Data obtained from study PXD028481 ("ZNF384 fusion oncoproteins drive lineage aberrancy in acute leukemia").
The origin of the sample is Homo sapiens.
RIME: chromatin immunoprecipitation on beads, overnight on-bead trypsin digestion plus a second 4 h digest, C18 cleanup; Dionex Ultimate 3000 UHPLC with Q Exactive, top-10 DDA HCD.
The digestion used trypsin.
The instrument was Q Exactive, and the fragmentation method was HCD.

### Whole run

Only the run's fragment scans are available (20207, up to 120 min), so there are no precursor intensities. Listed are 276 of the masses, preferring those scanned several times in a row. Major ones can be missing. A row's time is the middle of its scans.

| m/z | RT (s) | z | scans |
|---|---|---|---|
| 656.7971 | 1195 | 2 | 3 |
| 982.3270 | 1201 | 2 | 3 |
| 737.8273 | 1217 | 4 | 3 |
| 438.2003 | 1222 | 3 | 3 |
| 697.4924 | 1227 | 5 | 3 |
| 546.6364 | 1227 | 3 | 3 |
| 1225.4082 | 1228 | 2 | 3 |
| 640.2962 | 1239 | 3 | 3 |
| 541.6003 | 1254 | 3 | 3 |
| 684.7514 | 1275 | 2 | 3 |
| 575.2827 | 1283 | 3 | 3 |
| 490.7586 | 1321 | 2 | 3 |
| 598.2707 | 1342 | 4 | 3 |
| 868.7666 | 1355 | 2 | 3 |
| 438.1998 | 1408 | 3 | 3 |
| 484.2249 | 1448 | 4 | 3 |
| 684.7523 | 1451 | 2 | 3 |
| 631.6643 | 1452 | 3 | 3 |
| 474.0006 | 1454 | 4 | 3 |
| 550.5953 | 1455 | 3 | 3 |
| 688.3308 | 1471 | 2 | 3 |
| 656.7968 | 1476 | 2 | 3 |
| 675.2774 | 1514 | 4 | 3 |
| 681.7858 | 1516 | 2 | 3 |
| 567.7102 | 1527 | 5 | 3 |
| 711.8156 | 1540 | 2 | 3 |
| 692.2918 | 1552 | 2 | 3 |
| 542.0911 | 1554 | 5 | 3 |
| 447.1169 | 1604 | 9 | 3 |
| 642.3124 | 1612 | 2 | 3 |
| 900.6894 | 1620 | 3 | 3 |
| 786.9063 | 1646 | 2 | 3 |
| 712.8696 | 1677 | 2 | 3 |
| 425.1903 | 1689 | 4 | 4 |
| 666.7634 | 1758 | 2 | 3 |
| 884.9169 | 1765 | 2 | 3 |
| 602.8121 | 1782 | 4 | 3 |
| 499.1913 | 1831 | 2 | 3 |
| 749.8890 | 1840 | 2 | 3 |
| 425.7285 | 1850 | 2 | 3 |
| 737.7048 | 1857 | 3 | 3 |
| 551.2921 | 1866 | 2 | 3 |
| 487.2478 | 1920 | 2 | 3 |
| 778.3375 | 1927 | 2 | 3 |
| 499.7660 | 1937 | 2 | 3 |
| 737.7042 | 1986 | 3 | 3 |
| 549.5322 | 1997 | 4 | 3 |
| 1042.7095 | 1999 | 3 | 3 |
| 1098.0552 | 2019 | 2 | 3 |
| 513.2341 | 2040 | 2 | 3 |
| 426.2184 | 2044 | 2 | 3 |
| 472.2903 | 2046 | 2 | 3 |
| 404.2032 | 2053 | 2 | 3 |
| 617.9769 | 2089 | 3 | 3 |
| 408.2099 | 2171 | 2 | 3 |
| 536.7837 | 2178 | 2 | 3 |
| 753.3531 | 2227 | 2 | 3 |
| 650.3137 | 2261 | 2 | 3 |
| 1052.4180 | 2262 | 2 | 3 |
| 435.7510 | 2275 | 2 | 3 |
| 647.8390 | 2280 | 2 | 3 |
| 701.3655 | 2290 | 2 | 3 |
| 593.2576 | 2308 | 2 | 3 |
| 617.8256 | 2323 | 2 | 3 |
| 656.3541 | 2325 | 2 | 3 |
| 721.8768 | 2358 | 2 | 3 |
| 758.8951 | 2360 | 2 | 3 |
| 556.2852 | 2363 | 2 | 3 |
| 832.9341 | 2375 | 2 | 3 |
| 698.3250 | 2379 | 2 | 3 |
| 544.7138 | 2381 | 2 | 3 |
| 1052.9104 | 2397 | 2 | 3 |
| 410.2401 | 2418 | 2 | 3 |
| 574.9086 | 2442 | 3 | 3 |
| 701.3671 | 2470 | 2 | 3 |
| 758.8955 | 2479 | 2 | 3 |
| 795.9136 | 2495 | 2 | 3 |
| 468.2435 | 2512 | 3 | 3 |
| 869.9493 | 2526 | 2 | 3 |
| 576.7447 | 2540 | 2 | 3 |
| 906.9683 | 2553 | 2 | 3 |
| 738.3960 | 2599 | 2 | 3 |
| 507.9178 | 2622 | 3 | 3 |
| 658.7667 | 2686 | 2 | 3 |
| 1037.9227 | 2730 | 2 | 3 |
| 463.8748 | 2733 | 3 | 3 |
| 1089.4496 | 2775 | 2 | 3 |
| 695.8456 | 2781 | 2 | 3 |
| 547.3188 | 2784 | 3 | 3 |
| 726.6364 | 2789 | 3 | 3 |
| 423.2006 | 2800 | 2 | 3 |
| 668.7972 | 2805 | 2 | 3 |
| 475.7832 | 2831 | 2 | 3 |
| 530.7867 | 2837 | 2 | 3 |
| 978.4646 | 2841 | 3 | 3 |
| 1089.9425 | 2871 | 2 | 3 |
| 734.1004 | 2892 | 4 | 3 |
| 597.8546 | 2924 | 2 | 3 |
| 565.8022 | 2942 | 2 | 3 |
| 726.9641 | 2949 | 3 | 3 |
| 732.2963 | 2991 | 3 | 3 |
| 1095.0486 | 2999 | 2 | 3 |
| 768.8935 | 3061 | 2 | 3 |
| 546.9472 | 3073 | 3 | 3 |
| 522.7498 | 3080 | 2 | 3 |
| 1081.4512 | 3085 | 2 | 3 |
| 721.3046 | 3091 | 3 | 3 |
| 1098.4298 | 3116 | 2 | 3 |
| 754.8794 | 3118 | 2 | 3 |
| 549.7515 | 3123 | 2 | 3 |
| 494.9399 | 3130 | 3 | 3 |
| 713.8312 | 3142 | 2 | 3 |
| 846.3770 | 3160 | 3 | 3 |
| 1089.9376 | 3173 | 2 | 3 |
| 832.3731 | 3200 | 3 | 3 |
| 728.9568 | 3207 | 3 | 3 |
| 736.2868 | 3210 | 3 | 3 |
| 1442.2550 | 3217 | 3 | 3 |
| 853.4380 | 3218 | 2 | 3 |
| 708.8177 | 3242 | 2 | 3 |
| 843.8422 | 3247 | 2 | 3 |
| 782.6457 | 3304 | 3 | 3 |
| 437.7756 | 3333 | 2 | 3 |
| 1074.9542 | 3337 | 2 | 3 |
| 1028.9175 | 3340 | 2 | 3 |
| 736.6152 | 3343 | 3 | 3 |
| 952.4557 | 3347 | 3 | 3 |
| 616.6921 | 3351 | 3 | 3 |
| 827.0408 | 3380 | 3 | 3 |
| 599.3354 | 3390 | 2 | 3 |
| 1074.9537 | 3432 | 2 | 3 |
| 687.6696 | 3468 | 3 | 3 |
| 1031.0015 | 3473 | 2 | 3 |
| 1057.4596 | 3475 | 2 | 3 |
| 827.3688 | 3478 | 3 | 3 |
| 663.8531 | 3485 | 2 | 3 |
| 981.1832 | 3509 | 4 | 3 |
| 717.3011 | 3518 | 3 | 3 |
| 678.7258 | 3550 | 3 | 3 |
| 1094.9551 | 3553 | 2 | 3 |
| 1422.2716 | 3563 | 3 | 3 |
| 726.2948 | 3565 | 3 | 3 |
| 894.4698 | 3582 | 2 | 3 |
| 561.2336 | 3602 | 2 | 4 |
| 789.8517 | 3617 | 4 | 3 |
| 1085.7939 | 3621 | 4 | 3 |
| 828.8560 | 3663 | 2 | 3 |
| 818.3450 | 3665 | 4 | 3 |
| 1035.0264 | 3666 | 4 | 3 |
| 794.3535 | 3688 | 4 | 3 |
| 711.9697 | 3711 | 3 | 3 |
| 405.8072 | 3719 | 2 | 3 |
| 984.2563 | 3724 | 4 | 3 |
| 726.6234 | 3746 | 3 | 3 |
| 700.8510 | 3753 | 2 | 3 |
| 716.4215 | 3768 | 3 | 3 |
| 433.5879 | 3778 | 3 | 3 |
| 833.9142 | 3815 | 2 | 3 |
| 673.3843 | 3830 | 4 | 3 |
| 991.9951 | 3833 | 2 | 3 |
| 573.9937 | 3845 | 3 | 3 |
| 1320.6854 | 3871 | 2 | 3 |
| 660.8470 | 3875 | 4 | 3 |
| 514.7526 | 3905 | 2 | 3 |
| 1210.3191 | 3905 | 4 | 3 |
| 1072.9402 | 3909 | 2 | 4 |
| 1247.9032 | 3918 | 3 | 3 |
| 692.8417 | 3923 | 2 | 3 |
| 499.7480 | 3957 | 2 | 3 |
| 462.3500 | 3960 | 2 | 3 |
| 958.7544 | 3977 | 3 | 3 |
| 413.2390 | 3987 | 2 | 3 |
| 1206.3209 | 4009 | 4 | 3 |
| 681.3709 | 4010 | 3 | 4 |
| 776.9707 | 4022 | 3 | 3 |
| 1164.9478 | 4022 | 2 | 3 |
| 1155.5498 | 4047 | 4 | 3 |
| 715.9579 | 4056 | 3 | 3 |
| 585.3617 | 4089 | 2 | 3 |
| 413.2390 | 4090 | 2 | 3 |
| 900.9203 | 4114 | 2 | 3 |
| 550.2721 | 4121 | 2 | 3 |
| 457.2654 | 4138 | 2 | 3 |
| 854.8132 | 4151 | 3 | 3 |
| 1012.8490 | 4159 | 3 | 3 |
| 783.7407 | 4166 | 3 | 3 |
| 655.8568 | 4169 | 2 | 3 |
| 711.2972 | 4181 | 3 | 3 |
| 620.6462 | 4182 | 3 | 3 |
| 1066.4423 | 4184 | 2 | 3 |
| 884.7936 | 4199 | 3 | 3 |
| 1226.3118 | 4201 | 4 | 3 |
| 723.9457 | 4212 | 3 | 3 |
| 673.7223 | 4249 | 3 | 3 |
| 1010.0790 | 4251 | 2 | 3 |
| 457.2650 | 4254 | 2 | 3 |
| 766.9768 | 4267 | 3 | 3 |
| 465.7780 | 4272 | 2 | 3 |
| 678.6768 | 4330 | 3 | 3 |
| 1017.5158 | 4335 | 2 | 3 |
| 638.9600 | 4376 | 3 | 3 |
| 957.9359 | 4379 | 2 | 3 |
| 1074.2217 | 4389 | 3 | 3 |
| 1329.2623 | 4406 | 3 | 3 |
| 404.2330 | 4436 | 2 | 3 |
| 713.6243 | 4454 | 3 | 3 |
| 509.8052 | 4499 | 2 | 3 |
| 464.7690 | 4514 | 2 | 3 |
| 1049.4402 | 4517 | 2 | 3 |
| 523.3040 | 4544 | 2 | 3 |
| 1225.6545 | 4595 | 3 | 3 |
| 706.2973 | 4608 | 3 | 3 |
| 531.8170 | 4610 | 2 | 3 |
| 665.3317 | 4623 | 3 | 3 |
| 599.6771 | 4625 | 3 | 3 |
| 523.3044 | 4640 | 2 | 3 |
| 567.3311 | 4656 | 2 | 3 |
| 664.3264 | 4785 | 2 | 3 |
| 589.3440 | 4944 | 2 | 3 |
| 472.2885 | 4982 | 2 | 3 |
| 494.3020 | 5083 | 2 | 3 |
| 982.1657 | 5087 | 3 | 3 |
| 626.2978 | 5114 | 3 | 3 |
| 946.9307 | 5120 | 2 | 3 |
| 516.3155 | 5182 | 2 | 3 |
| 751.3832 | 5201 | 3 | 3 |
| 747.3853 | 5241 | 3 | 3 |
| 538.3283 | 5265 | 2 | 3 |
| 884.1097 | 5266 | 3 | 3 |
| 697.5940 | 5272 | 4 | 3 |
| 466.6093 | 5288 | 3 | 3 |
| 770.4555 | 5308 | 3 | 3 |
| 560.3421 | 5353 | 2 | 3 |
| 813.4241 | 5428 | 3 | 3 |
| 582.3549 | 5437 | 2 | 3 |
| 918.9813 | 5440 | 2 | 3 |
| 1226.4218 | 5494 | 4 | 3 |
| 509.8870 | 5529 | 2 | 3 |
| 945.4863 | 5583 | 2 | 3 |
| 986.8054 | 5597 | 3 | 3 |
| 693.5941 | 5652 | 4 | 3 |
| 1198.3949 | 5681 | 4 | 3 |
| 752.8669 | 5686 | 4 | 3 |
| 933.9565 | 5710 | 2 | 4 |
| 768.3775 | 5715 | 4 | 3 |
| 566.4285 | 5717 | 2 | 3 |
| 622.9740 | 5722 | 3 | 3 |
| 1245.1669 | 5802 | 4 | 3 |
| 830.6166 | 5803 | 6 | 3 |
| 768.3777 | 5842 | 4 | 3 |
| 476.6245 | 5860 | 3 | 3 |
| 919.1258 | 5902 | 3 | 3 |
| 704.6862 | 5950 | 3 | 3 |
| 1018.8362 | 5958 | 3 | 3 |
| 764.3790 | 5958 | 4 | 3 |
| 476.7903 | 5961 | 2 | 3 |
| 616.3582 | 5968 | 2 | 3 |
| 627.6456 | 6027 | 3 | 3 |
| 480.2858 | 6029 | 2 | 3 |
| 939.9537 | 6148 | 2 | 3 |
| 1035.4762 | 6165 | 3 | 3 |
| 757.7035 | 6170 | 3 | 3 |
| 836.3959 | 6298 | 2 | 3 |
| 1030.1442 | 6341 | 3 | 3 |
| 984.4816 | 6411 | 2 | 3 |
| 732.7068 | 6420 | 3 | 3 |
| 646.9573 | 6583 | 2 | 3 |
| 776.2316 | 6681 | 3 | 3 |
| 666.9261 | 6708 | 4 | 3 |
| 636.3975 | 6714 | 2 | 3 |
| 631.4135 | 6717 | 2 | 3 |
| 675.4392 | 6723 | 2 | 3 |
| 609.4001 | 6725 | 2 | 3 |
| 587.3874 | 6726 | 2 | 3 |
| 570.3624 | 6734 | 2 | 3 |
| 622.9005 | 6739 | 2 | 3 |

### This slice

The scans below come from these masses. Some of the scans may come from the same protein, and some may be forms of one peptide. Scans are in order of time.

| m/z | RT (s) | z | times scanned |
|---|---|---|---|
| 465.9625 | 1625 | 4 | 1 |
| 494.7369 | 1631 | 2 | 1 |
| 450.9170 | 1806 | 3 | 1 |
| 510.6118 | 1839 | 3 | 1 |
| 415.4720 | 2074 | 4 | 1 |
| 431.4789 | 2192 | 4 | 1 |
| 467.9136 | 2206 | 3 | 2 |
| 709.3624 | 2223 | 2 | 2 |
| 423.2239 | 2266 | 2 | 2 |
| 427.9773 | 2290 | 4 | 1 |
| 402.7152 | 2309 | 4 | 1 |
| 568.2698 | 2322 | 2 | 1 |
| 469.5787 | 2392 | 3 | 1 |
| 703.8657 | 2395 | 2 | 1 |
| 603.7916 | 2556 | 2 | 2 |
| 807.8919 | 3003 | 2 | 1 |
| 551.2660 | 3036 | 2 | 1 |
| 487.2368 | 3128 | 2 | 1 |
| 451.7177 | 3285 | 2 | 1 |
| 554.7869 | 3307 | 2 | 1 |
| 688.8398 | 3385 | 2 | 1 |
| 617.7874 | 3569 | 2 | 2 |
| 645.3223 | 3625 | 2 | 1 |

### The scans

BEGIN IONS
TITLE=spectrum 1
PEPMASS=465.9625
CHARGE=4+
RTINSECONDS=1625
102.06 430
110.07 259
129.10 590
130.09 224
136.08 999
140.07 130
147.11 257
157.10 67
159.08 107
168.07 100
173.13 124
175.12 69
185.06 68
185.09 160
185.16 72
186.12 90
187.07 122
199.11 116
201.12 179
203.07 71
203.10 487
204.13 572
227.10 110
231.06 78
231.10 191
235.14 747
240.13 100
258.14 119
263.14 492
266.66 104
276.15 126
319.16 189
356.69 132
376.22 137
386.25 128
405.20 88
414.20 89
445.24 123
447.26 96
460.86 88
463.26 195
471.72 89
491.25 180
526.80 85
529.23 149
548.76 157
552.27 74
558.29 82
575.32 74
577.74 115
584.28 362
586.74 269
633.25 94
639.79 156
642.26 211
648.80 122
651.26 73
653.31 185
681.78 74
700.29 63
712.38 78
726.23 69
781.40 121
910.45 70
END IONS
Proposed sequence: YVLSPEDDDDHQKDGK (confident)
From: Zinc finger protein 384 (ZNF384, Q8TF68)
Marked peaks: y1 147.11; y2 204.13; y3 319.16; y6 712.38; y6²⁺ 356.69; y7²⁺ 414.20; y8²⁺ 471.72; y9²⁺ 529.23; y10²⁺ 586.74; y11²⁺ 651.26; b2 263.14; b3 376.22; b4 463.26; y1-H2O 129.10; y1-NH3 130.09; y2-H2O 186.12; y5-NH3 558.29; y7-H2O²⁺ 405.20; y10-H2O²⁺ 577.74; y11-H2O²⁺ 642.26; b4-H2O 445.24; a2 235.14; internal-SP-CO 157.10; internal-LS-CO 173.13; internal-SP 185.09; internal-PE-CO 199.11; internal-LS 201.12; internal-DD-CO 203.07; internal-PE 227.10; internal-DD 231.06; immonium E 102.06; immonium H 110.07; immonium Y 136.08

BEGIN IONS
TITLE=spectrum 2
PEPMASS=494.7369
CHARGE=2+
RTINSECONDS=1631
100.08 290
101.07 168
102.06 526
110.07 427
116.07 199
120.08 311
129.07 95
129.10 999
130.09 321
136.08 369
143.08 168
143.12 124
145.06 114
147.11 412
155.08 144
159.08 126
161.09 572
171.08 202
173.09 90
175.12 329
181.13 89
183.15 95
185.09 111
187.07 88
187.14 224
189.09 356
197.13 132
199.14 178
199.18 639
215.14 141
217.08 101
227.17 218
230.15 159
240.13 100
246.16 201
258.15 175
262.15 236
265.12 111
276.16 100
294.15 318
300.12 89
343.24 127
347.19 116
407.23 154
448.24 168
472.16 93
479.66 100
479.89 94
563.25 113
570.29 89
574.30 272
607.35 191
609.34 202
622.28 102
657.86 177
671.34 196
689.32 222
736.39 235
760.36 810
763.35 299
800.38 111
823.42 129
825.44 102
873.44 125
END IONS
Proposed sequence: TSETYLM[+15.9949]K (confident)
From: Zinc finger protein 384 (ZNF384, Q8TF68) (or a close relative)
Marked peaks: y1 147.11; y2 294.15; y3 407.23; y4 570.29; y5 671.34; y6 800.38; b2 189.09; y1-H2O 129.10; y1-NH3 130.09; y2-CH4SO 230.15; y3-CH4SO 343.24; y5-CH4SO 607.35; y6-CH4SO 736.39; y7-CH4SO 823.42; b2-H2O 171.08; b3-H2O 300.12; a2 161.09; immonium E 102.06; immonium Y 136.08

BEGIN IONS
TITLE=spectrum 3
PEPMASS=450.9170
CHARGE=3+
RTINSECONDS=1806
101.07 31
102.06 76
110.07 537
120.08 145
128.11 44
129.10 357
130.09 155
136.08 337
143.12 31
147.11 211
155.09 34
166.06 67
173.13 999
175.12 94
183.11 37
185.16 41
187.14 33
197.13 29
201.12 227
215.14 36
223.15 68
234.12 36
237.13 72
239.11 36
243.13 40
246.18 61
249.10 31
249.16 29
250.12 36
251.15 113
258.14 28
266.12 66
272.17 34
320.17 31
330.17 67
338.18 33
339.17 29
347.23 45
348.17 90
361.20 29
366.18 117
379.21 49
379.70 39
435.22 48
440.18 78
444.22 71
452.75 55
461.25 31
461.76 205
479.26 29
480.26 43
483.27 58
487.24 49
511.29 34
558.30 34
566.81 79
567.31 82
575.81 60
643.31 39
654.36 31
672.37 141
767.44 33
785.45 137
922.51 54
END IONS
Proposed sequence: SLEVHLSTHTVK (confident)
From: Zinc finger protein 384 (ZNF384, Q8TF68)
Marked peaks: y1 147.11; y2 246.18; y3 347.23; y6 672.37; y7 785.45; y8 922.51; y8²⁺ 461.76; y9²⁺ 511.29; y10²⁺ 575.81; b2 201.12; b3 330.17; y1-H2O 129.10; y1-NH3 130.09; y6-H2O 654.36; y7-H2O 767.44; y8-H2O²⁺ 452.75; y10-H2O²⁺ 566.81; b2-H2O 183.11; a2 173.13; internal-LE-CO 215.14; internal-HL-CO 223.15; internal-VH 237.13; internal-TH 239.11; internal-LE 243.13; internal-HL 251.15; internal-HLS-H2O 320.17; internal-HLS 338.18; internal-EVH-H2O 348.17; internal-EVH 366.18; internal-LEVH 479.26; immonium E 102.06; immonium H 110.07; y10-H2O²⁺+i 567.31

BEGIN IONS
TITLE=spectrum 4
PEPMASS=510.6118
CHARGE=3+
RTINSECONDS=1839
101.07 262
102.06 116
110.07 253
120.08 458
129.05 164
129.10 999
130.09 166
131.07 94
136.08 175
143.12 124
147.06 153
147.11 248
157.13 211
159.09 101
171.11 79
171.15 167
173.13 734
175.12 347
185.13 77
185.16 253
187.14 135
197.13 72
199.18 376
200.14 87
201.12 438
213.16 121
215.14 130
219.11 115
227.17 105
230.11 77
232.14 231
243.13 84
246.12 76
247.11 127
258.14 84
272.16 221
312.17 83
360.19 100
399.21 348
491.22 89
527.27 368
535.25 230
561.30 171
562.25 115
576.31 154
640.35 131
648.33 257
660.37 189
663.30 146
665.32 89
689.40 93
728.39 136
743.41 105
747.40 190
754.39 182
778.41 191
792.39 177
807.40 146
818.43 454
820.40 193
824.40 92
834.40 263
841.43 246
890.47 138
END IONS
Proposed sequence: KAFTQLSNLQSHR (confident)
From: Zinc finger protein 384 (ZNF384, Q8TF68)
Marked peaks: y1 175.12; y2 312.17; y3 399.21; y4 527.27; y5 640.35; y6 754.39; y7 841.43; b2 200.14; b5 576.31; b6 689.40; b8 890.47; y7-NH3 824.40; immonium Q 101.07; immonium H 110.07; immonium F 120.08

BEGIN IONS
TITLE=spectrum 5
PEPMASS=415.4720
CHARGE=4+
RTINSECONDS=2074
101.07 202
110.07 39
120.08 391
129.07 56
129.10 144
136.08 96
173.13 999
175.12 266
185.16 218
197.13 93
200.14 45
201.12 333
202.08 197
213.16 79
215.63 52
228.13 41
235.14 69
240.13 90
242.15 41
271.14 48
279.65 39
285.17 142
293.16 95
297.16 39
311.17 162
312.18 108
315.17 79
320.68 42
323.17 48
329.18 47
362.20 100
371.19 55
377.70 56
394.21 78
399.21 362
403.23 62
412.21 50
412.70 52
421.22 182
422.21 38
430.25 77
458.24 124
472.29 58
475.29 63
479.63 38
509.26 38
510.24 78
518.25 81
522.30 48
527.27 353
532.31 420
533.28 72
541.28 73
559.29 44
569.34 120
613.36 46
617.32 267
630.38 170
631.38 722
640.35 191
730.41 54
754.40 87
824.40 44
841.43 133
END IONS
Relative to scan 4, this peptide measures about 129.05 Da heavier. The peaks in common include scan 4's y1, y2, y3, y4, y5, y6 and y7. Shifted by that mass: scan 4's b2 to 329.18 (b3 here).
Proposed sequence: EKAFTQLSNLQSHR (confident)
From: Zinc finger protein 384 (ZNF384, Q8TF68)
Marked peaks: y1 175.12; y2 312.18; y3 399.21; y4 527.27; y5 640.35; y5²⁺ 320.68; y6 754.40; y6²⁺ 377.70; y7 841.43; y7²⁺ 421.22; b3 329.18; y4-H2O 509.26; y4-NH3 510.24; y7-NH3 824.40; y7-H2O²⁺ 412.21; y7-NH3²⁺ 412.70; y9-NH3²⁺ 533.28; b2-H2O 240.13; b3-H2O 311.17; b4-H2O 458.24; b5-H2O 559.29; internal-LSN-H2O 297.16; internal-LSN 315.17; immonium Q 101.07; immonium H 110.07; immonium F 120.08

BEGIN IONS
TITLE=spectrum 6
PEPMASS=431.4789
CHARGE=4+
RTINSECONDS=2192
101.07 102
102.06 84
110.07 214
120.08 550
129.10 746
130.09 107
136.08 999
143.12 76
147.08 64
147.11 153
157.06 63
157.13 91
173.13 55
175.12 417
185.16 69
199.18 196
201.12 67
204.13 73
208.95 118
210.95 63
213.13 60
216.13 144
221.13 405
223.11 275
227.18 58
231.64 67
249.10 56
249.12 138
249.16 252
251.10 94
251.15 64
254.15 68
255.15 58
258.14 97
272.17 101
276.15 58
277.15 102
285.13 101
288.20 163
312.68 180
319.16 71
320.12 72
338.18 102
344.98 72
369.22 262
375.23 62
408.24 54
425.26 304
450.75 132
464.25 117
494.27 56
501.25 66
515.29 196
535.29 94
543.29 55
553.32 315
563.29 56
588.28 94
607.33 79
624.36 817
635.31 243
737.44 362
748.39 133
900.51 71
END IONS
Proposed sequence: SKTFANSSYLAQHIR (confident)
From: Zinc finger protein 384 (ZNF384, Q8TF68)
Marked peaks: y1 175.12; y2 288.20; y3 425.26; y3²⁺ 213.13; y4 553.32; y5 624.36; y5²⁺ 312.68; y6 737.44; y6²⁺ 369.22; y7 900.51; y7²⁺ 450.75; y8²⁺ 494.27; b2 216.13; b4 464.25; b5 535.29; y3-NH3 408.24; y5-NH3 607.33; internal-TF-CO 221.13; internal-SY-CO 223.11; internal-TF 249.12; internal-YL-CO 249.16; internal-SY 251.10; internal-HI 251.15; internal-YL 277.15; immonium Q 101.07; immonium H 110.07; immonium F 120.08; immonium Y 136.08

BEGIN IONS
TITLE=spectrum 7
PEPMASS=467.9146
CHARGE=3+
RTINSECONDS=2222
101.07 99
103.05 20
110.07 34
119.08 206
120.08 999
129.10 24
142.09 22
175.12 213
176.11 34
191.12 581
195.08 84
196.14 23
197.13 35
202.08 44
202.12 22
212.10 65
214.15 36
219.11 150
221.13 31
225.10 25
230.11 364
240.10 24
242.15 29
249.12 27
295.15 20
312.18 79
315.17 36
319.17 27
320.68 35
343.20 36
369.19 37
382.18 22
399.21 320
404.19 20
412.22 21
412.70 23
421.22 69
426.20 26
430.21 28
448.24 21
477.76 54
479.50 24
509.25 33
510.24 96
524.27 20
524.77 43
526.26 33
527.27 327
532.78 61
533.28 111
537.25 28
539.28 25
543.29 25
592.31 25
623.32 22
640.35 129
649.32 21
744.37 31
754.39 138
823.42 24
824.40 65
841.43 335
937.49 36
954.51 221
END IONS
Compared with scan 4, this peptide measures about 128.09 Da lighter. Recurring here: that scan's y1, y2, y3, y4, y5, y6 and y7.
Proposed sequence: AFTQLSNLQSHR (confident)
From: Zinc finger protein 384 (ZNF384, Q8TF68)
Marked peaks: y1 175.12; y2 312.18; y3 399.21; y4 527.27; y5 640.35; y5²⁺ 320.68; y6 754.39; y7 841.43; y7²⁺ 421.22; y8 954.51; y8²⁺ 477.76; y10²⁺ 592.31; b2 219.11; y2-NH3 295.15; y3-NH3 382.18; y4-H2O 509.25; y4-NH3 510.24; y5-NH3 623.32; y6-NH3²⁺ 369.19; y7-H2O 823.42; y7-NH3 824.40; y7-H2O²⁺ 412.22; y7-NH3²⁺ 412.70; y8-NH3 937.49; y9-H2O²⁺ 532.78; y9-NH3²⁺ 533.28; b4-H2O 430.21; b5-H2O 543.29; b7-H2O 744.37; a2 191.12; internal-SN 202.08; internal-TQ-CO 202.12; internal-TQ-H2O 212.10; internal-QL-CO 214.15; internal-FT-CO 221.13; internal-SH 225.10; internal-TQ 230.11; internal-QL 242.15; internal-FT 249.12; internal-LSN 315.17; internal-TQL 343.20; immonium Q 101.07; immonium H 110.07; immonium F 120.08

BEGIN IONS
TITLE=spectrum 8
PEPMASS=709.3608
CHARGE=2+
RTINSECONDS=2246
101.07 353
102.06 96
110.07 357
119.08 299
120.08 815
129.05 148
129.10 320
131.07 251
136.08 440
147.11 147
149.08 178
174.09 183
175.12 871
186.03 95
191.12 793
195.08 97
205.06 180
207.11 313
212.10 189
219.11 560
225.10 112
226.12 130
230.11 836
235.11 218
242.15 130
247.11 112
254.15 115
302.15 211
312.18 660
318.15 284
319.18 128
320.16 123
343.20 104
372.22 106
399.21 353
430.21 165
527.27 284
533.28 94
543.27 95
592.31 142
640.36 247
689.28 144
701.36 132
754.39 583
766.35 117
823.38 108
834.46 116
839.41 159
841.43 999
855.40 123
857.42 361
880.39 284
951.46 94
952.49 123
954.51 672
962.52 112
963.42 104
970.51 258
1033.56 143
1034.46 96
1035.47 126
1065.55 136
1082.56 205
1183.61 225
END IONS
Proposed sequence: not identified

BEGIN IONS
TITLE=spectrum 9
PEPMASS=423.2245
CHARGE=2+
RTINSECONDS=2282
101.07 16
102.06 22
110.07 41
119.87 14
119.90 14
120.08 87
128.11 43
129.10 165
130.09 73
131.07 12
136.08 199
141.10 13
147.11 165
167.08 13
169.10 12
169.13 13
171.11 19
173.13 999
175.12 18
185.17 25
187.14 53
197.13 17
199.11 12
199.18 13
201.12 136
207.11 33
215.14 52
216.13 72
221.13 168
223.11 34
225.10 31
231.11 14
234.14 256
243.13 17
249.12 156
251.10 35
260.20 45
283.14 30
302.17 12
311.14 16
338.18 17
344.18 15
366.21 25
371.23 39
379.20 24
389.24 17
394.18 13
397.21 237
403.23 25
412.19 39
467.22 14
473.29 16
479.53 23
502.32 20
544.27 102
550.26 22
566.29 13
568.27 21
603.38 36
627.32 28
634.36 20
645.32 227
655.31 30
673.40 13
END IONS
Proposed sequence: SLTFYSK (confident)
From: Zinc finger protein 384 (ZNF384, Q8TF68)
Marked peaks: y1 147.11; y2 234.14; y3 397.21; y4 544.27; y5 645.32; b2 201.12; b3 302.17; y1-H2O 129.10; y1-NH3 130.09; y2-H2O 216.13; y3-H2O 379.20; y5-H2O 627.32; a2 173.13; internal-LT-CO 187.14; internal-LT-H2O 197.13; internal-LT 215.14; internal-TF-CO 221.13; internal-YS-CO 223.11; internal-TF-H2O 231.11; internal-TF 249.12; internal-YS 251.10; internal-FY-CO 283.14; internal-FY 311.14; internal-TFY-H2O 394.18; internal-TFY 412.19; immonium F 120.08; immonium Y 136.08

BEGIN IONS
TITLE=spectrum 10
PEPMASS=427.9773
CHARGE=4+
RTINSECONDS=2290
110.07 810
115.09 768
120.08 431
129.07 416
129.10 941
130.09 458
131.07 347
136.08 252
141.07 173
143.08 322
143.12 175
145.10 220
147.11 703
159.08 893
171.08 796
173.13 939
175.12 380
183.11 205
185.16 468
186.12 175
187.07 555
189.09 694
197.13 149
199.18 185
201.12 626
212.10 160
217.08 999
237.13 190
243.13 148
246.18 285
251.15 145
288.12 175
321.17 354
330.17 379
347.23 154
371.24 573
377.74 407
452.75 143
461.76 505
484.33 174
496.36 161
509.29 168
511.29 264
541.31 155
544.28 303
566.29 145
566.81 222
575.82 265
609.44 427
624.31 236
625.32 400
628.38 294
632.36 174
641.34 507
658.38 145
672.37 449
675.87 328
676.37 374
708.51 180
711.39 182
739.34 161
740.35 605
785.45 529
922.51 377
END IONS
Compared with scan 3, the neutral mass is about 358.15 Da heavier. Shared peaks include that scan's y2, y3, y6, y7, y8, y8²⁺, y9²⁺ and y10²⁺.
Proposed sequence: TDAASLEVHLSTHTVK (confident)
From: Zinc finger protein 384 (ZNF384, Q8TF68)
Marked peaks: y1 147.11; y2 246.18; y3 347.23; y6 672.37; y7 785.45; y8 922.51; y8²⁺ 461.76; y9²⁺ 511.29; y10²⁺ 575.82; y11²⁺ 632.36; y12²⁺ 675.87; y13²⁺ 711.39; b2 217.08; b3 288.12; y1-H2O 129.10; y1-NH3 130.09; y8-H2O²⁺ 452.75; y10-H2O²⁺ 566.81; a2 189.09; internal-SLE 330.17; immonium H 110.07; y12²⁺+i 676.37

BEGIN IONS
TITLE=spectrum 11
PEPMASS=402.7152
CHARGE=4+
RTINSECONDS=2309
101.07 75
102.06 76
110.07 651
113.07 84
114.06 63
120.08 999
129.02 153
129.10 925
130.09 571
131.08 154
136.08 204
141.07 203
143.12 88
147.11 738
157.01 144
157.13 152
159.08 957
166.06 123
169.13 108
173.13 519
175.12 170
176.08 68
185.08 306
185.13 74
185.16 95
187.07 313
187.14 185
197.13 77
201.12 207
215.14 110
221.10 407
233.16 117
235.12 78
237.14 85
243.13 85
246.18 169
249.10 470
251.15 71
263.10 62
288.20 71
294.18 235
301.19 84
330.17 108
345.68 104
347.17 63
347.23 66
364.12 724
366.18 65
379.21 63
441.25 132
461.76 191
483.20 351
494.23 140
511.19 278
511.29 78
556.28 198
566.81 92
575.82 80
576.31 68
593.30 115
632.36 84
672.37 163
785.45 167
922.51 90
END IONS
Relative to scan 10, the neutral mass is about 101.05 Da lighter. The peaks in common include that scan's y3, y6, y7, y8, y8²⁺, y9²⁺, y10²⁺ and y11²⁺. Shifted by that mass: scan 10's b3 to 187.07 (b2 here).
Proposed sequence: DAASLEVHLSTHTVK (confident)
From: Zinc finger protein 384 (ZNF384, Q8TF68)
Marked peaks: y1 147.11; y2 246.18; y3 347.23; y6 672.37; y7 785.45; y8 922.51; y8²⁺ 461.76; y9²⁺ 511.29; y10²⁺ 575.82; y11²⁺ 632.36; b2 187.07; y1-H2O 129.10; y1-NH3 130.09; y10-H2O²⁺ 566.81; a2 159.08; internal-SLE 330.17; internal-EVH 366.18; immonium E 102.06; immonium H 110.07

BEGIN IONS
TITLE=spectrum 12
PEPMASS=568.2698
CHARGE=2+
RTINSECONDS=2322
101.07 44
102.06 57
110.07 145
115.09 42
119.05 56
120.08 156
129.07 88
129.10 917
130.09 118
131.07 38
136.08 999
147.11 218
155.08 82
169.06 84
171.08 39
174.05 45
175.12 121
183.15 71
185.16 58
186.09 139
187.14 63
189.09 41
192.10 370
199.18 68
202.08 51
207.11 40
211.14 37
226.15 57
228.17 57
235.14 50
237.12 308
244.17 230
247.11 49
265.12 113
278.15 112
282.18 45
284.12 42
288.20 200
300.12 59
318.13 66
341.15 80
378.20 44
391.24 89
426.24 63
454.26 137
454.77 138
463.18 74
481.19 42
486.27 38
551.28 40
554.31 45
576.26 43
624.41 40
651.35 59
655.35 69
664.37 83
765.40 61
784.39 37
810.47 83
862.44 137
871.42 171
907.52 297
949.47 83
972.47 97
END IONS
Proposed sequence: YTSETYLMK (confident)
From: Zinc finger protein 384 (ZNF384, Q8TF68) (or a close relative)
Marked peaks: y1 147.11; y2 278.15; y3 391.24; y5 655.35; y6 784.39; y7 871.42; y8 972.47; b2 265.12; b4 481.19; y1-H2O 129.10; y1-NH3 130.09; b2-H2O 247.11; b4-H2O 463.18; a2 237.12; internal-TSE-H2O 300.12; internal-TSE 318.13; internal-TYL 378.20; immonium E 102.06; immonium Y 136.08

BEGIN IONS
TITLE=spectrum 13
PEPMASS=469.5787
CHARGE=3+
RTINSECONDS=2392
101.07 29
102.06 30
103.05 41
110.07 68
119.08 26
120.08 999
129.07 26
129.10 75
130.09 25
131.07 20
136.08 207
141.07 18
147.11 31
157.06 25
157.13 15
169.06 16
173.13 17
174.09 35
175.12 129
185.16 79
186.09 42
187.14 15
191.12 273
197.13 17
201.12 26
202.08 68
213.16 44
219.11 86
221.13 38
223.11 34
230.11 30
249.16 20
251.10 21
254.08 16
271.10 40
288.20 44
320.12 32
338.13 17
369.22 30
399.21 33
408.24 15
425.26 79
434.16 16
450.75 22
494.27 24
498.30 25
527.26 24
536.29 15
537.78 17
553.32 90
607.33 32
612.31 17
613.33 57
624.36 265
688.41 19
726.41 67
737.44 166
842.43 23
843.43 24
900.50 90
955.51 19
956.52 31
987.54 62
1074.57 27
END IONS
Against scan 6, this peptide measures about 316.17 Da lighter. Shared peaks include scan 6's y3, y4, y5, y6, y6²⁺, y7, y7²⁺ and y8²⁺. Shifted by that mass: that scan's b5 to 219.11 (b2 here).
Proposed sequence: FANSSYLAQHIR (confident)
From: Zinc finger protein 384 (ZNF384, Q8TF68)
Marked peaks: y1 175.12; y2 288.20; y3 425.26; y4 553.32; y5 624.36; y6 737.44; y6²⁺ 369.22; y7 900.50; y7²⁺ 450.75; y8 987.54; y8²⁺ 494.27; y9 1074.57; y9²⁺ 537.78; b2 219.11; y3-NH3 408.24; y4-NH3 536.29; y5-NH3 607.33; a2 191.12; internal-NS-CO 174.09; internal-AN 186.09; internal-NS 202.08; internal-SY-CO 223.11; internal-SY 251.10; internal-SSY-H2O 320.12; internal-SSY 338.13; immonium Q 101.07; immonium H 110.07; immonium F 120.08; immonium Y 136.08

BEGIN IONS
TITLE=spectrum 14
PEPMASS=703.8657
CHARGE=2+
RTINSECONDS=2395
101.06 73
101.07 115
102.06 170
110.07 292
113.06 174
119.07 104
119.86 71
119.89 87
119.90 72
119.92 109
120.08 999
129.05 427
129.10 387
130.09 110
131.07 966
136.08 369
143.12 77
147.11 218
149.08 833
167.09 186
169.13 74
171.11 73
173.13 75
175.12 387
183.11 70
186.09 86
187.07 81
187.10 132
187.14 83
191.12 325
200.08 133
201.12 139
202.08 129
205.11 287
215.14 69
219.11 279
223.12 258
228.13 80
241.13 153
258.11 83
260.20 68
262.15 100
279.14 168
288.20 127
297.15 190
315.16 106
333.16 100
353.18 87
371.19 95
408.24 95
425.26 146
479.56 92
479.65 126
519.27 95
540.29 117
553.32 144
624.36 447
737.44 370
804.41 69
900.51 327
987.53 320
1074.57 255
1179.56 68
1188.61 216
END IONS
Same neutral mass as scan 13, in a different charge state and at about the same time. Recurring here: scan 13's y2, y3, y4, y5, y6, y7, y8 and y9.
Proposed sequence: FANSSYLAQHIR (confident)
From: Zinc finger protein 384 (ZNF384, Q8TF68)
Marked peaks: y1 175.12; y2 288.20; y3 425.26; y4 553.32; y5 624.36; y6 737.44; y7 900.51; y8 987.53; y9 1074.57; y10 1188.61; b2 219.11; b3 333.16; y3-NH3 408.24; a2 191.12; internal-AN 186.09; internal-NS 202.08; immonium Q 101.07; immonium H 110.07; immonium F 120.08; immonium Y 136.08

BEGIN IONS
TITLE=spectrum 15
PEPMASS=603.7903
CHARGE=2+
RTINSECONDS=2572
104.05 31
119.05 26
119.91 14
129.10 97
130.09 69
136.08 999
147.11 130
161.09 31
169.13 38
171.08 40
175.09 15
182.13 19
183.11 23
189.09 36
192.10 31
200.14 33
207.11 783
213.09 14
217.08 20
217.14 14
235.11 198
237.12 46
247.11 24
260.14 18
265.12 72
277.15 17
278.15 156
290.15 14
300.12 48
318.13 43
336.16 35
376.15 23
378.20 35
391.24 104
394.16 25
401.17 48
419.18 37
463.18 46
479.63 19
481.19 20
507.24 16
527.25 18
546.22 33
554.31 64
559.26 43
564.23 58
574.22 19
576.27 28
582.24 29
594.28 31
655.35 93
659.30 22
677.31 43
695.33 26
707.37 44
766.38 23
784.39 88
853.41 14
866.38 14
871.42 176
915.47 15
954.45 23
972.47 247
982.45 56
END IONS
Compared with scan 12, this peptide measures about 71.04 Da heavier. Recurring here: scan 12's y1, y2, y3, y5, y6, y7 and y8. Shifted by that mass: scan 12's b2 to 336.16 (b3 here).
Proposed sequence: AYTSETYLMK (confident)
From: Zinc finger protein 384 (ZNF384, Q8TF68) (or a close relative)
Marked peaks: y1 147.11; y2 278.15; y3 391.24; y4 554.31; y5 655.35; y6 784.39; y7 871.42; y8 972.47; b2 235.11; b3 336.16; y1-H2O 129.10; y1-NH3 130.09; y2-H2O 260.14; y6-H2O 766.38; y7-H2O 853.41; y8-H2O 954.45; y9-H2O²⁺ 559.26; a2 207.11; internal-TS-CO 161.09; internal-TS-H2O 171.08; internal-TS 189.09; internal-SE 217.08; internal-YT-CO 237.12; internal-YT-H2O 247.11; internal-YT 265.12; internal-YL 277.15; internal-TSE-H2O 300.12; internal-TSE 318.13; internal-ETY-H2O 376.15; internal-TYL 378.20; internal-ETY 394.16; internal-TSET 419.18; internal-YTSE 481.19; internal-ETYL 507.24; immonium M 104.05; immonium Y 136.08

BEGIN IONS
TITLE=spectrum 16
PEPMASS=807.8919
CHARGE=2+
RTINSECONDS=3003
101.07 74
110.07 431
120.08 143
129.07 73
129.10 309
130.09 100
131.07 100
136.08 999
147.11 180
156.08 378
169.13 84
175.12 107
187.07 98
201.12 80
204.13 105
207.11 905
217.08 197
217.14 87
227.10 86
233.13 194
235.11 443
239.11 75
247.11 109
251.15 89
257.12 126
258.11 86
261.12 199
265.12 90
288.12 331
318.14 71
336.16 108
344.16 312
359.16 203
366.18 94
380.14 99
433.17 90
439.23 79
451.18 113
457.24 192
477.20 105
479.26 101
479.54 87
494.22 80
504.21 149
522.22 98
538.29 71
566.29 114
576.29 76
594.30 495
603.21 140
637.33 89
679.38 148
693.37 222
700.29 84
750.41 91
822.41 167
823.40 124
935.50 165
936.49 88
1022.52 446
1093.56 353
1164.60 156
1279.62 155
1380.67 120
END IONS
Proposed sequence: AYTDAASLEVHLSTH (confident)
From: Zinc finger protein 384 (ZNF384, Q8TF68)
Marked peaks: y1 156.08; y2 257.12; y3 344.16; y4 457.24; y5 594.30; y6 693.37; y7 822.41; y8 935.50; y9 1022.52; y10 1093.56; y11 1164.60; y12 1279.62; y13 1380.67; b2 235.11; b3 336.16; b4 451.18; b5 522.22; y2-H2O 239.11; y4-H2O 439.23; y5-H2O 576.29; b3-H2O 318.14; b4-H2O 433.17; b5-H2O 504.21; a2 207.11; a5 494.22; internal-DA 187.07; internal-SL 201.12; internal-TD 217.08; internal-YT-H2O 247.11; internal-HL 251.15; internal-DAA 258.11; internal-YT 265.12; internal-TDA 288.12; internal-TDAA 359.16; internal-EVH 366.18; internal-YTD 380.14; internal-LEVH 479.26; immonium H 110.07; immonium Y 136.08

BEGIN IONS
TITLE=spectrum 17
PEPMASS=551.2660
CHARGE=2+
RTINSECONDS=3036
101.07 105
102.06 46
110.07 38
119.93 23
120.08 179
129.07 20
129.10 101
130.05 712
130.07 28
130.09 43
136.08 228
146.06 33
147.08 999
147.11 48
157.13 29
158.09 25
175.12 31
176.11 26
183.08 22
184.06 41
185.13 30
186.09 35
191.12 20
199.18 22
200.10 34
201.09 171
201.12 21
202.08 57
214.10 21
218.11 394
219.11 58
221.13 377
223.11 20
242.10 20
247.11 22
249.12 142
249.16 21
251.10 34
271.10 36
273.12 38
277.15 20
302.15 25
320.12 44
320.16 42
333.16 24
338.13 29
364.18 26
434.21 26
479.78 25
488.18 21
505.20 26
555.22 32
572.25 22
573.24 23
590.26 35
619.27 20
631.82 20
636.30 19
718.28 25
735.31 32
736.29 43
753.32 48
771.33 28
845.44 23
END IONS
Proposed sequence: TFANSSYLAQ (confident)
From: Zinc finger protein 384 (ZNF384, Q8TF68)
Marked peaks: y1 147.08; y2 218.11; b2 249.12; b3 320.16; b4 434.21; b7 771.33; y1-H2O 129.07; y1-NH3 130.05; y2-H2O 200.10; y2-NH3 201.09; b3-H2O 302.15; b6-H2O 590.26; b7-H2O 753.32; a2 221.13; internal-LA-CO 157.13; internal-AN-CO 158.09; internal-LA 185.13; internal-AN 186.09; internal-FA-CO 191.12; internal-NS 202.08; internal-FA 219.11; internal-SY-CO 223.11; internal-YL-CO 249.16; internal-SY 251.10; internal-ANS 273.12; internal-YL 277.15; internal-SSY-H2O 320.12; internal-FAN 333.16; internal-SSY 338.13; internal-SYL 364.18; immonium Q 101.07; immonium F 120.08; immonium Y 136.08

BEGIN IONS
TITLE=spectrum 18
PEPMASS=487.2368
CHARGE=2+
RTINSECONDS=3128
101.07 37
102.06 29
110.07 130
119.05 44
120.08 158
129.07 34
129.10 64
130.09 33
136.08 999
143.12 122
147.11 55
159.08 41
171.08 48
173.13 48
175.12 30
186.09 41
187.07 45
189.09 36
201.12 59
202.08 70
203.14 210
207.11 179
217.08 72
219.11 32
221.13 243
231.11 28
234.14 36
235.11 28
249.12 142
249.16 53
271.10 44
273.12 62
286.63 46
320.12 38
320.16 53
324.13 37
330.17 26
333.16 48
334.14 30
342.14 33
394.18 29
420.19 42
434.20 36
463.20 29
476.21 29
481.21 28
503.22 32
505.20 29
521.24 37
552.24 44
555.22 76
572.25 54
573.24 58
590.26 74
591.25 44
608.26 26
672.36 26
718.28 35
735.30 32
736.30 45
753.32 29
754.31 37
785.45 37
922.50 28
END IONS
Compared with scan 17, the neutral mass is about 128.06 Da lighter. Shared peaks include scan 17's b2, b3 and b4.
Proposed sequence: TFANSSYLA (confident)
From: Zinc finger protein 384 (ZNF384, Q8TF68)
Marked peaks: y2 203.14; b2 249.12; b3 320.16; b4 434.20; b5 521.24; b6 608.26; b2-H2O 231.11; b5-H2O 503.22; b6-H2O 590.26; b7-H2O 753.32; a2 221.13; internal-AN 186.09; internal-NS 202.08; internal-FA 219.11; internal-ANS 273.12; internal-FAN 333.16; internal-FANS 420.19; immonium F 120.08; immonium Y 136.08

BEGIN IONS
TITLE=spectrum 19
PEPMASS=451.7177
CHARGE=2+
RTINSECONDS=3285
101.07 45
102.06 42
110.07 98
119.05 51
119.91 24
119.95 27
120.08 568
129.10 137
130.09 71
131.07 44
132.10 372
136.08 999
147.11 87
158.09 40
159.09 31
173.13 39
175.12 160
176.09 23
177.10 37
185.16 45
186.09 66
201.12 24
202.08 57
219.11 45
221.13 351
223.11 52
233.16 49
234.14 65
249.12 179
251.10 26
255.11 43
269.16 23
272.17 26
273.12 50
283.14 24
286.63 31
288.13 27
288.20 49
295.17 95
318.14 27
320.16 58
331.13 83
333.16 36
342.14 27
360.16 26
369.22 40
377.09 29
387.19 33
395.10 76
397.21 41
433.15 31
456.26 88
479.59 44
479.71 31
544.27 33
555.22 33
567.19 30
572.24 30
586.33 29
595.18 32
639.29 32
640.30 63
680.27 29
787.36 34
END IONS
Against scan 18, this peptide measures about 71.04 Da lighter. The peaks in common include scan 18's b2 and b3. Shifted by that mass: that scan's y2 to 132.10 (y1 here).
Proposed sequence: TFANSSYL (fairly confident)
From: Zinc finger protein 384 (ZNF384, Q8TF68)
Marked peaks: y1 132.10; y2 295.17; b2 249.12; b3 320.16; a2 221.13; internal-AN-CO 158.09; internal-AN 186.09; internal-NS 202.08; internal-FA 219.11; internal-SY-CO 223.11; internal-SY 251.10; internal-ANS-H2O 255.11; internal-ANS 273.12; internal-FAN 333.16; immonium F 120.08; immonium Y 136.08

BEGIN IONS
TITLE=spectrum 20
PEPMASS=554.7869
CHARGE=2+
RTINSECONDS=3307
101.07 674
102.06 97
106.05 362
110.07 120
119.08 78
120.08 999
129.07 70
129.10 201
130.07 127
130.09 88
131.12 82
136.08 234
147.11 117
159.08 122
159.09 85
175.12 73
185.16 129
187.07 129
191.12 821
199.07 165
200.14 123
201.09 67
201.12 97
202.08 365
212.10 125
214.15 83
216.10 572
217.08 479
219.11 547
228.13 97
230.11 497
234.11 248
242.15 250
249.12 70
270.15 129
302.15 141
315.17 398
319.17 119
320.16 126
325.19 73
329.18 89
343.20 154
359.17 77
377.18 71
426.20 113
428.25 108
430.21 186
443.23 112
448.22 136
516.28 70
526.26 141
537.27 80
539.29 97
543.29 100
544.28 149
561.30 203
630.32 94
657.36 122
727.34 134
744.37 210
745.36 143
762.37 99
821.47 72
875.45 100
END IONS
Against scan 7, the neutral mass is about 293.16 Da lighter. The peaks in common include that scan's b2. Shifted by that mass: scan 7's y3 to 106.05 (y1 here), y4 to 234.11 (y2 here).
Proposed sequence: AFTQLSNLQS (confident)
From: Zinc finger protein 384 (ZNF384, Q8TF68) (or a close relative)
Marked peaks: y1 106.05; y2 234.11; b2 219.11; b3 320.16; b4 448.22; b5 561.30; b7 762.37; b8 875.45; y2-H2O 216.10; y2-NH3 217.08; y3-H2O 329.18; y4-H2O 443.23; b3-H2O 302.15; b4-H2O 430.21; b5-H2O 543.29; b5-NH3 544.28; b6-H2O 630.32; b7-H2O 744.37; b7-NH3 745.36; a2 191.12; internal-NL-CO 200.14; internal-LS 201.12; internal-SN 202.08; internal-TQ-H2O 212.10; internal-QL-CO 214.15; internal-NL 228.13; internal-TQ 230.11; internal-QL 242.15; internal-FT 249.12; internal-LSN 315.17; internal-TQL-H2O 325.19; internal-TQL 343.20; internal-FTQ-H2O 359.17; internal-FTQ 377.18; internal-LSNL 428.25; immonium Q 101.07; immonium F 120.08

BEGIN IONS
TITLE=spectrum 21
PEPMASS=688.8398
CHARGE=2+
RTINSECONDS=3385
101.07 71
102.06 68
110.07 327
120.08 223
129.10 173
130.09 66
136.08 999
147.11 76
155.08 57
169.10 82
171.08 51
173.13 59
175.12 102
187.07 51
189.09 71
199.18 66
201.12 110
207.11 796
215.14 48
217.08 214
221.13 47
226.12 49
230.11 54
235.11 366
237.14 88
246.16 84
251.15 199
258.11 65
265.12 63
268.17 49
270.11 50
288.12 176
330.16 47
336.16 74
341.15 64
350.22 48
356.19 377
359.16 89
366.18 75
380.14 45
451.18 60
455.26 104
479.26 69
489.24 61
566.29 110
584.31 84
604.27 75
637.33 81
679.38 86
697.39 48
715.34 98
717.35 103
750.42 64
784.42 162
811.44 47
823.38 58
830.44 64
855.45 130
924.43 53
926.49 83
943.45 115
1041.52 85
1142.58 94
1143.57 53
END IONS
Against scan 16, this peptide measures about 238.10 Da lighter. Recurring here: scan 16's b2, b3 and b4. Shifted by that mass: scan 16's y5 to 356.19 (y3 here), y6 to 455.26 (y4 here), y7 to 584.31 (y5 here), y8 to 697.39 (y6 here), y9 to 784.42 (y7 here).
Proposed sequence: AYTDAASLEVHLS (confident)
From: Zinc finger protein 384 (ZNF384, Q8TF68)
Marked peaks: y3 356.19; y4 455.26; y5 584.31; y6 697.39; y7 784.42; y8 855.45; y9 926.49; y10 1041.52; y11 1142.58; b2 235.11; b3 336.16; b4 451.18; y2-H2O 201.12; y5-H2O 566.29; y6-H2O 679.38; a2 207.11; internal-DA 187.07; internal-TD-CO 189.09; internal-TD 217.08; internal-AAS 230.11; internal-VH 237.14; internal-HL 251.15; internal-DAA 258.11; internal-YT 265.12; internal-TDA-H2O 270.11; internal-TDA 288.12; internal-SLE 330.16; internal-VHL 350.22; internal-TDAA 359.16; internal-EVH 366.18; internal-YTD 380.14; internal-LEVH 479.26; immonium E 102.06; immonium H 110.07; immonium Y 136.08

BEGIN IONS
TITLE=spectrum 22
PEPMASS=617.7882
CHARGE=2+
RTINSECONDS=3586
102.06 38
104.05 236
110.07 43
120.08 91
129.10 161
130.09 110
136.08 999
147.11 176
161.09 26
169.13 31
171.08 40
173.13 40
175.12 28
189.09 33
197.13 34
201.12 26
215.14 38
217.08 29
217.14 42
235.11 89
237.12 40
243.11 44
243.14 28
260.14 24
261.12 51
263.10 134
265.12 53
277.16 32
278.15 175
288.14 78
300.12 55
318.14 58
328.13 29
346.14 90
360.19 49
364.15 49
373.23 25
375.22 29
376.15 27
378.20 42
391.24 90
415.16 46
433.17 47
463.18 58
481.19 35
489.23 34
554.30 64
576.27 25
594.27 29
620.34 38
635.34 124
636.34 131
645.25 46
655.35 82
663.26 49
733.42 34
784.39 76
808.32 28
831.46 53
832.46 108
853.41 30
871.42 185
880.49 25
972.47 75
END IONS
Compared with scan 15, this peptide measures about 28.00 Da heavier. Recurring here: scan 15's y1, y2, y3, y4, y5, y6, y7 and y8. Moved by the same mass: scan 15's b2 to 263.10, b3 to 364.15.
Proposed sequence: [+27.9949]-AYTSETYLMK (fairly confident)
From: Zinc finger protein 384 (ZNF384, Q8TF68) (or a close relative)
Marked peaks: y1 147.11; y2 278.15; y3 391.24; y4 554.30; y5 655.35; y6 784.39; y7 871.42; y8 972.47; b2 263.10; b3 364.15; y1-H2O 129.10; y1-NH3 130.09; y2-H2O 260.14; y3-H2O 373.23; y7-H2O 853.41; b3-H2O 346.14; b4-H2O 433.17; b6-H2O 663.26; a2 235.11; internal-TS-CO 161.09; internal-TS-H2O 171.08; internal-TS 189.09; internal-SE 217.08; internal-YT-CO 237.12; internal-YT 265.12; internal-YL 277.16; internal-TYL-H2O 360.19; internal-TYL 378.20; internal-YTSE 481.19; immonium E 102.06; immonium M 104.05; immonium Y 136.08

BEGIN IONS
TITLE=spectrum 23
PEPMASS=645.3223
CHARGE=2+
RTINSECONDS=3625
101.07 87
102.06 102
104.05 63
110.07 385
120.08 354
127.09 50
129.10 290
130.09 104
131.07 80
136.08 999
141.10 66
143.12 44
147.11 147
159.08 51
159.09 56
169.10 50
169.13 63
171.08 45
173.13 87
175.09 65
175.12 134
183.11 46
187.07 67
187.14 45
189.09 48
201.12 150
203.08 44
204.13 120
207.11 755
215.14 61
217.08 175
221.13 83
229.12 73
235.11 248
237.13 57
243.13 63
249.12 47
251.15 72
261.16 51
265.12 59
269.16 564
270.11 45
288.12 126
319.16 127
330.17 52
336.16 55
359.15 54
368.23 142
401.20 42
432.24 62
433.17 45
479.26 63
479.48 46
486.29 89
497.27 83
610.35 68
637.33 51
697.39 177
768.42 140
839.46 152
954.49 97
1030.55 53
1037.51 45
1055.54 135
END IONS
Relative to scan 21, this peptide measures about 87.03 Da lighter. The peaks in common include that scan's b2 and b3. Moved by the same mass: scan 21's y3 to 269.16 (y2 here), y4 to 368.23 (y3 here), y5 to 497.27 (y4 here), y6 to 610.35 (y5 here), y7 to 697.39 (y6 here).
Proposed sequence: AYTDAASLEVHL (confident)
From: Zinc finger protein 384 (ZNF384, Q8TF68)
Marked peaks: y2 269.16; y3 368.23; y4 497.27; y5 610.35; y6 697.39; y7 768.42; y8 839.46; y9 954.49; y10 1055.54; b2 235.11; b3 336.16; y2-H2O 251.15; y4-H2O 479.26; b4-H2O 433.17; a2 207.11; internal-AS 159.08; internal-SL-CO 173.13; internal-SL-H2O 183.11; internal-DA 187.07; internal-TD-CO 189.09; internal-SL 201.12; internal-LE-CO 215.14; internal-TD 217.08; internal-EV 229.12; internal-VH 237.13; internal-LE 243.13; internal-YT 265.12; internal-TDA-H2O 270.11; internal-TDA 288.12; internal-SLE 330.17; internal-TDAA 359.15; internal-ASLE 401.20; immonium E 102.06; immonium H 110.07; immonium Y 136.08

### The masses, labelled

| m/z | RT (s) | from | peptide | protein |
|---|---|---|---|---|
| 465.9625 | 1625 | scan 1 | YVLSPEDDDDHQKDGK | ZNF384 |
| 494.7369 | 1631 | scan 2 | TSETYLM[+15.9949]K | ZNF384 (or a close relative) |
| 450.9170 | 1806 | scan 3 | SLEVHLSTHTVK | ZNF384 |
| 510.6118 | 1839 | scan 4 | KAFTQLSNLQSHR | ZNF384 |
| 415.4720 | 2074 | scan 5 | EKAFTQLSNLQSHR | ZNF384 |
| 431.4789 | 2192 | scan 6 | SKTFANSSYLAQHIR | ZNF384 |
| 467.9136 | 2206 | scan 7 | AFTQLSNLQSHR | ZNF384 |
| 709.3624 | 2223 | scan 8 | not assigned | - |
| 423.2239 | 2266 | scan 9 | SLTFYSK | ZNF384 |
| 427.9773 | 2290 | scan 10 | TDAASLEVHLSTHTVK | ZNF384 |
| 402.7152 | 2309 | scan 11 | DAASLEVHLSTHTVK | ZNF384 |
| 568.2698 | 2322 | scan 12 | YTSETYLMK | ZNF384 (or a close relative) |
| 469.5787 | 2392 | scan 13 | FANSSYLAQHIR | ZNF384 |
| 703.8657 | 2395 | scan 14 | FANSSYLAQHIR | ZNF384 |
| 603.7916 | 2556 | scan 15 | AYTSETYLMK | ZNF384 (or a close relative) |
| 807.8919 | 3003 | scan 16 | AYTDAASLEVHLSTH | ZNF384 |
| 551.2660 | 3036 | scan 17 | TFANSSYLAQ | ZNF384 |
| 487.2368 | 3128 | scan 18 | TFANSSYLA | ZNF384 |
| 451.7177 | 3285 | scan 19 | TFANSSYL | ZNF384 |
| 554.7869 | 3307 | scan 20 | AFTQLSNLQS | ZNF384 (or a close relative) |
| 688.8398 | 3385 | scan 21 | AYTDAASLEVHLS | ZNF384 |
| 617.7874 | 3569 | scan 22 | [+27.9949]-AYTSETYLMK | ZNF384 (or a close relative) |
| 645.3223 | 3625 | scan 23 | AYTDAASLEVHL | ZNF384 |

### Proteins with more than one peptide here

- Scans 1, 2, 3, 4, 5, 6, 7, 9, 10, 11, 12, 13, 14, 15, 16, 17, 18, 19, 20, 21, 22 and 23: 20 peptides of Zinc finger protein 384 (ZNF384, Q8TF68). These scans cover residues 211-226, 234-240, 262-276, 381-394, 411-428 and 441-450 of its 577 residues. 4 of the peptides could also come from a close relative.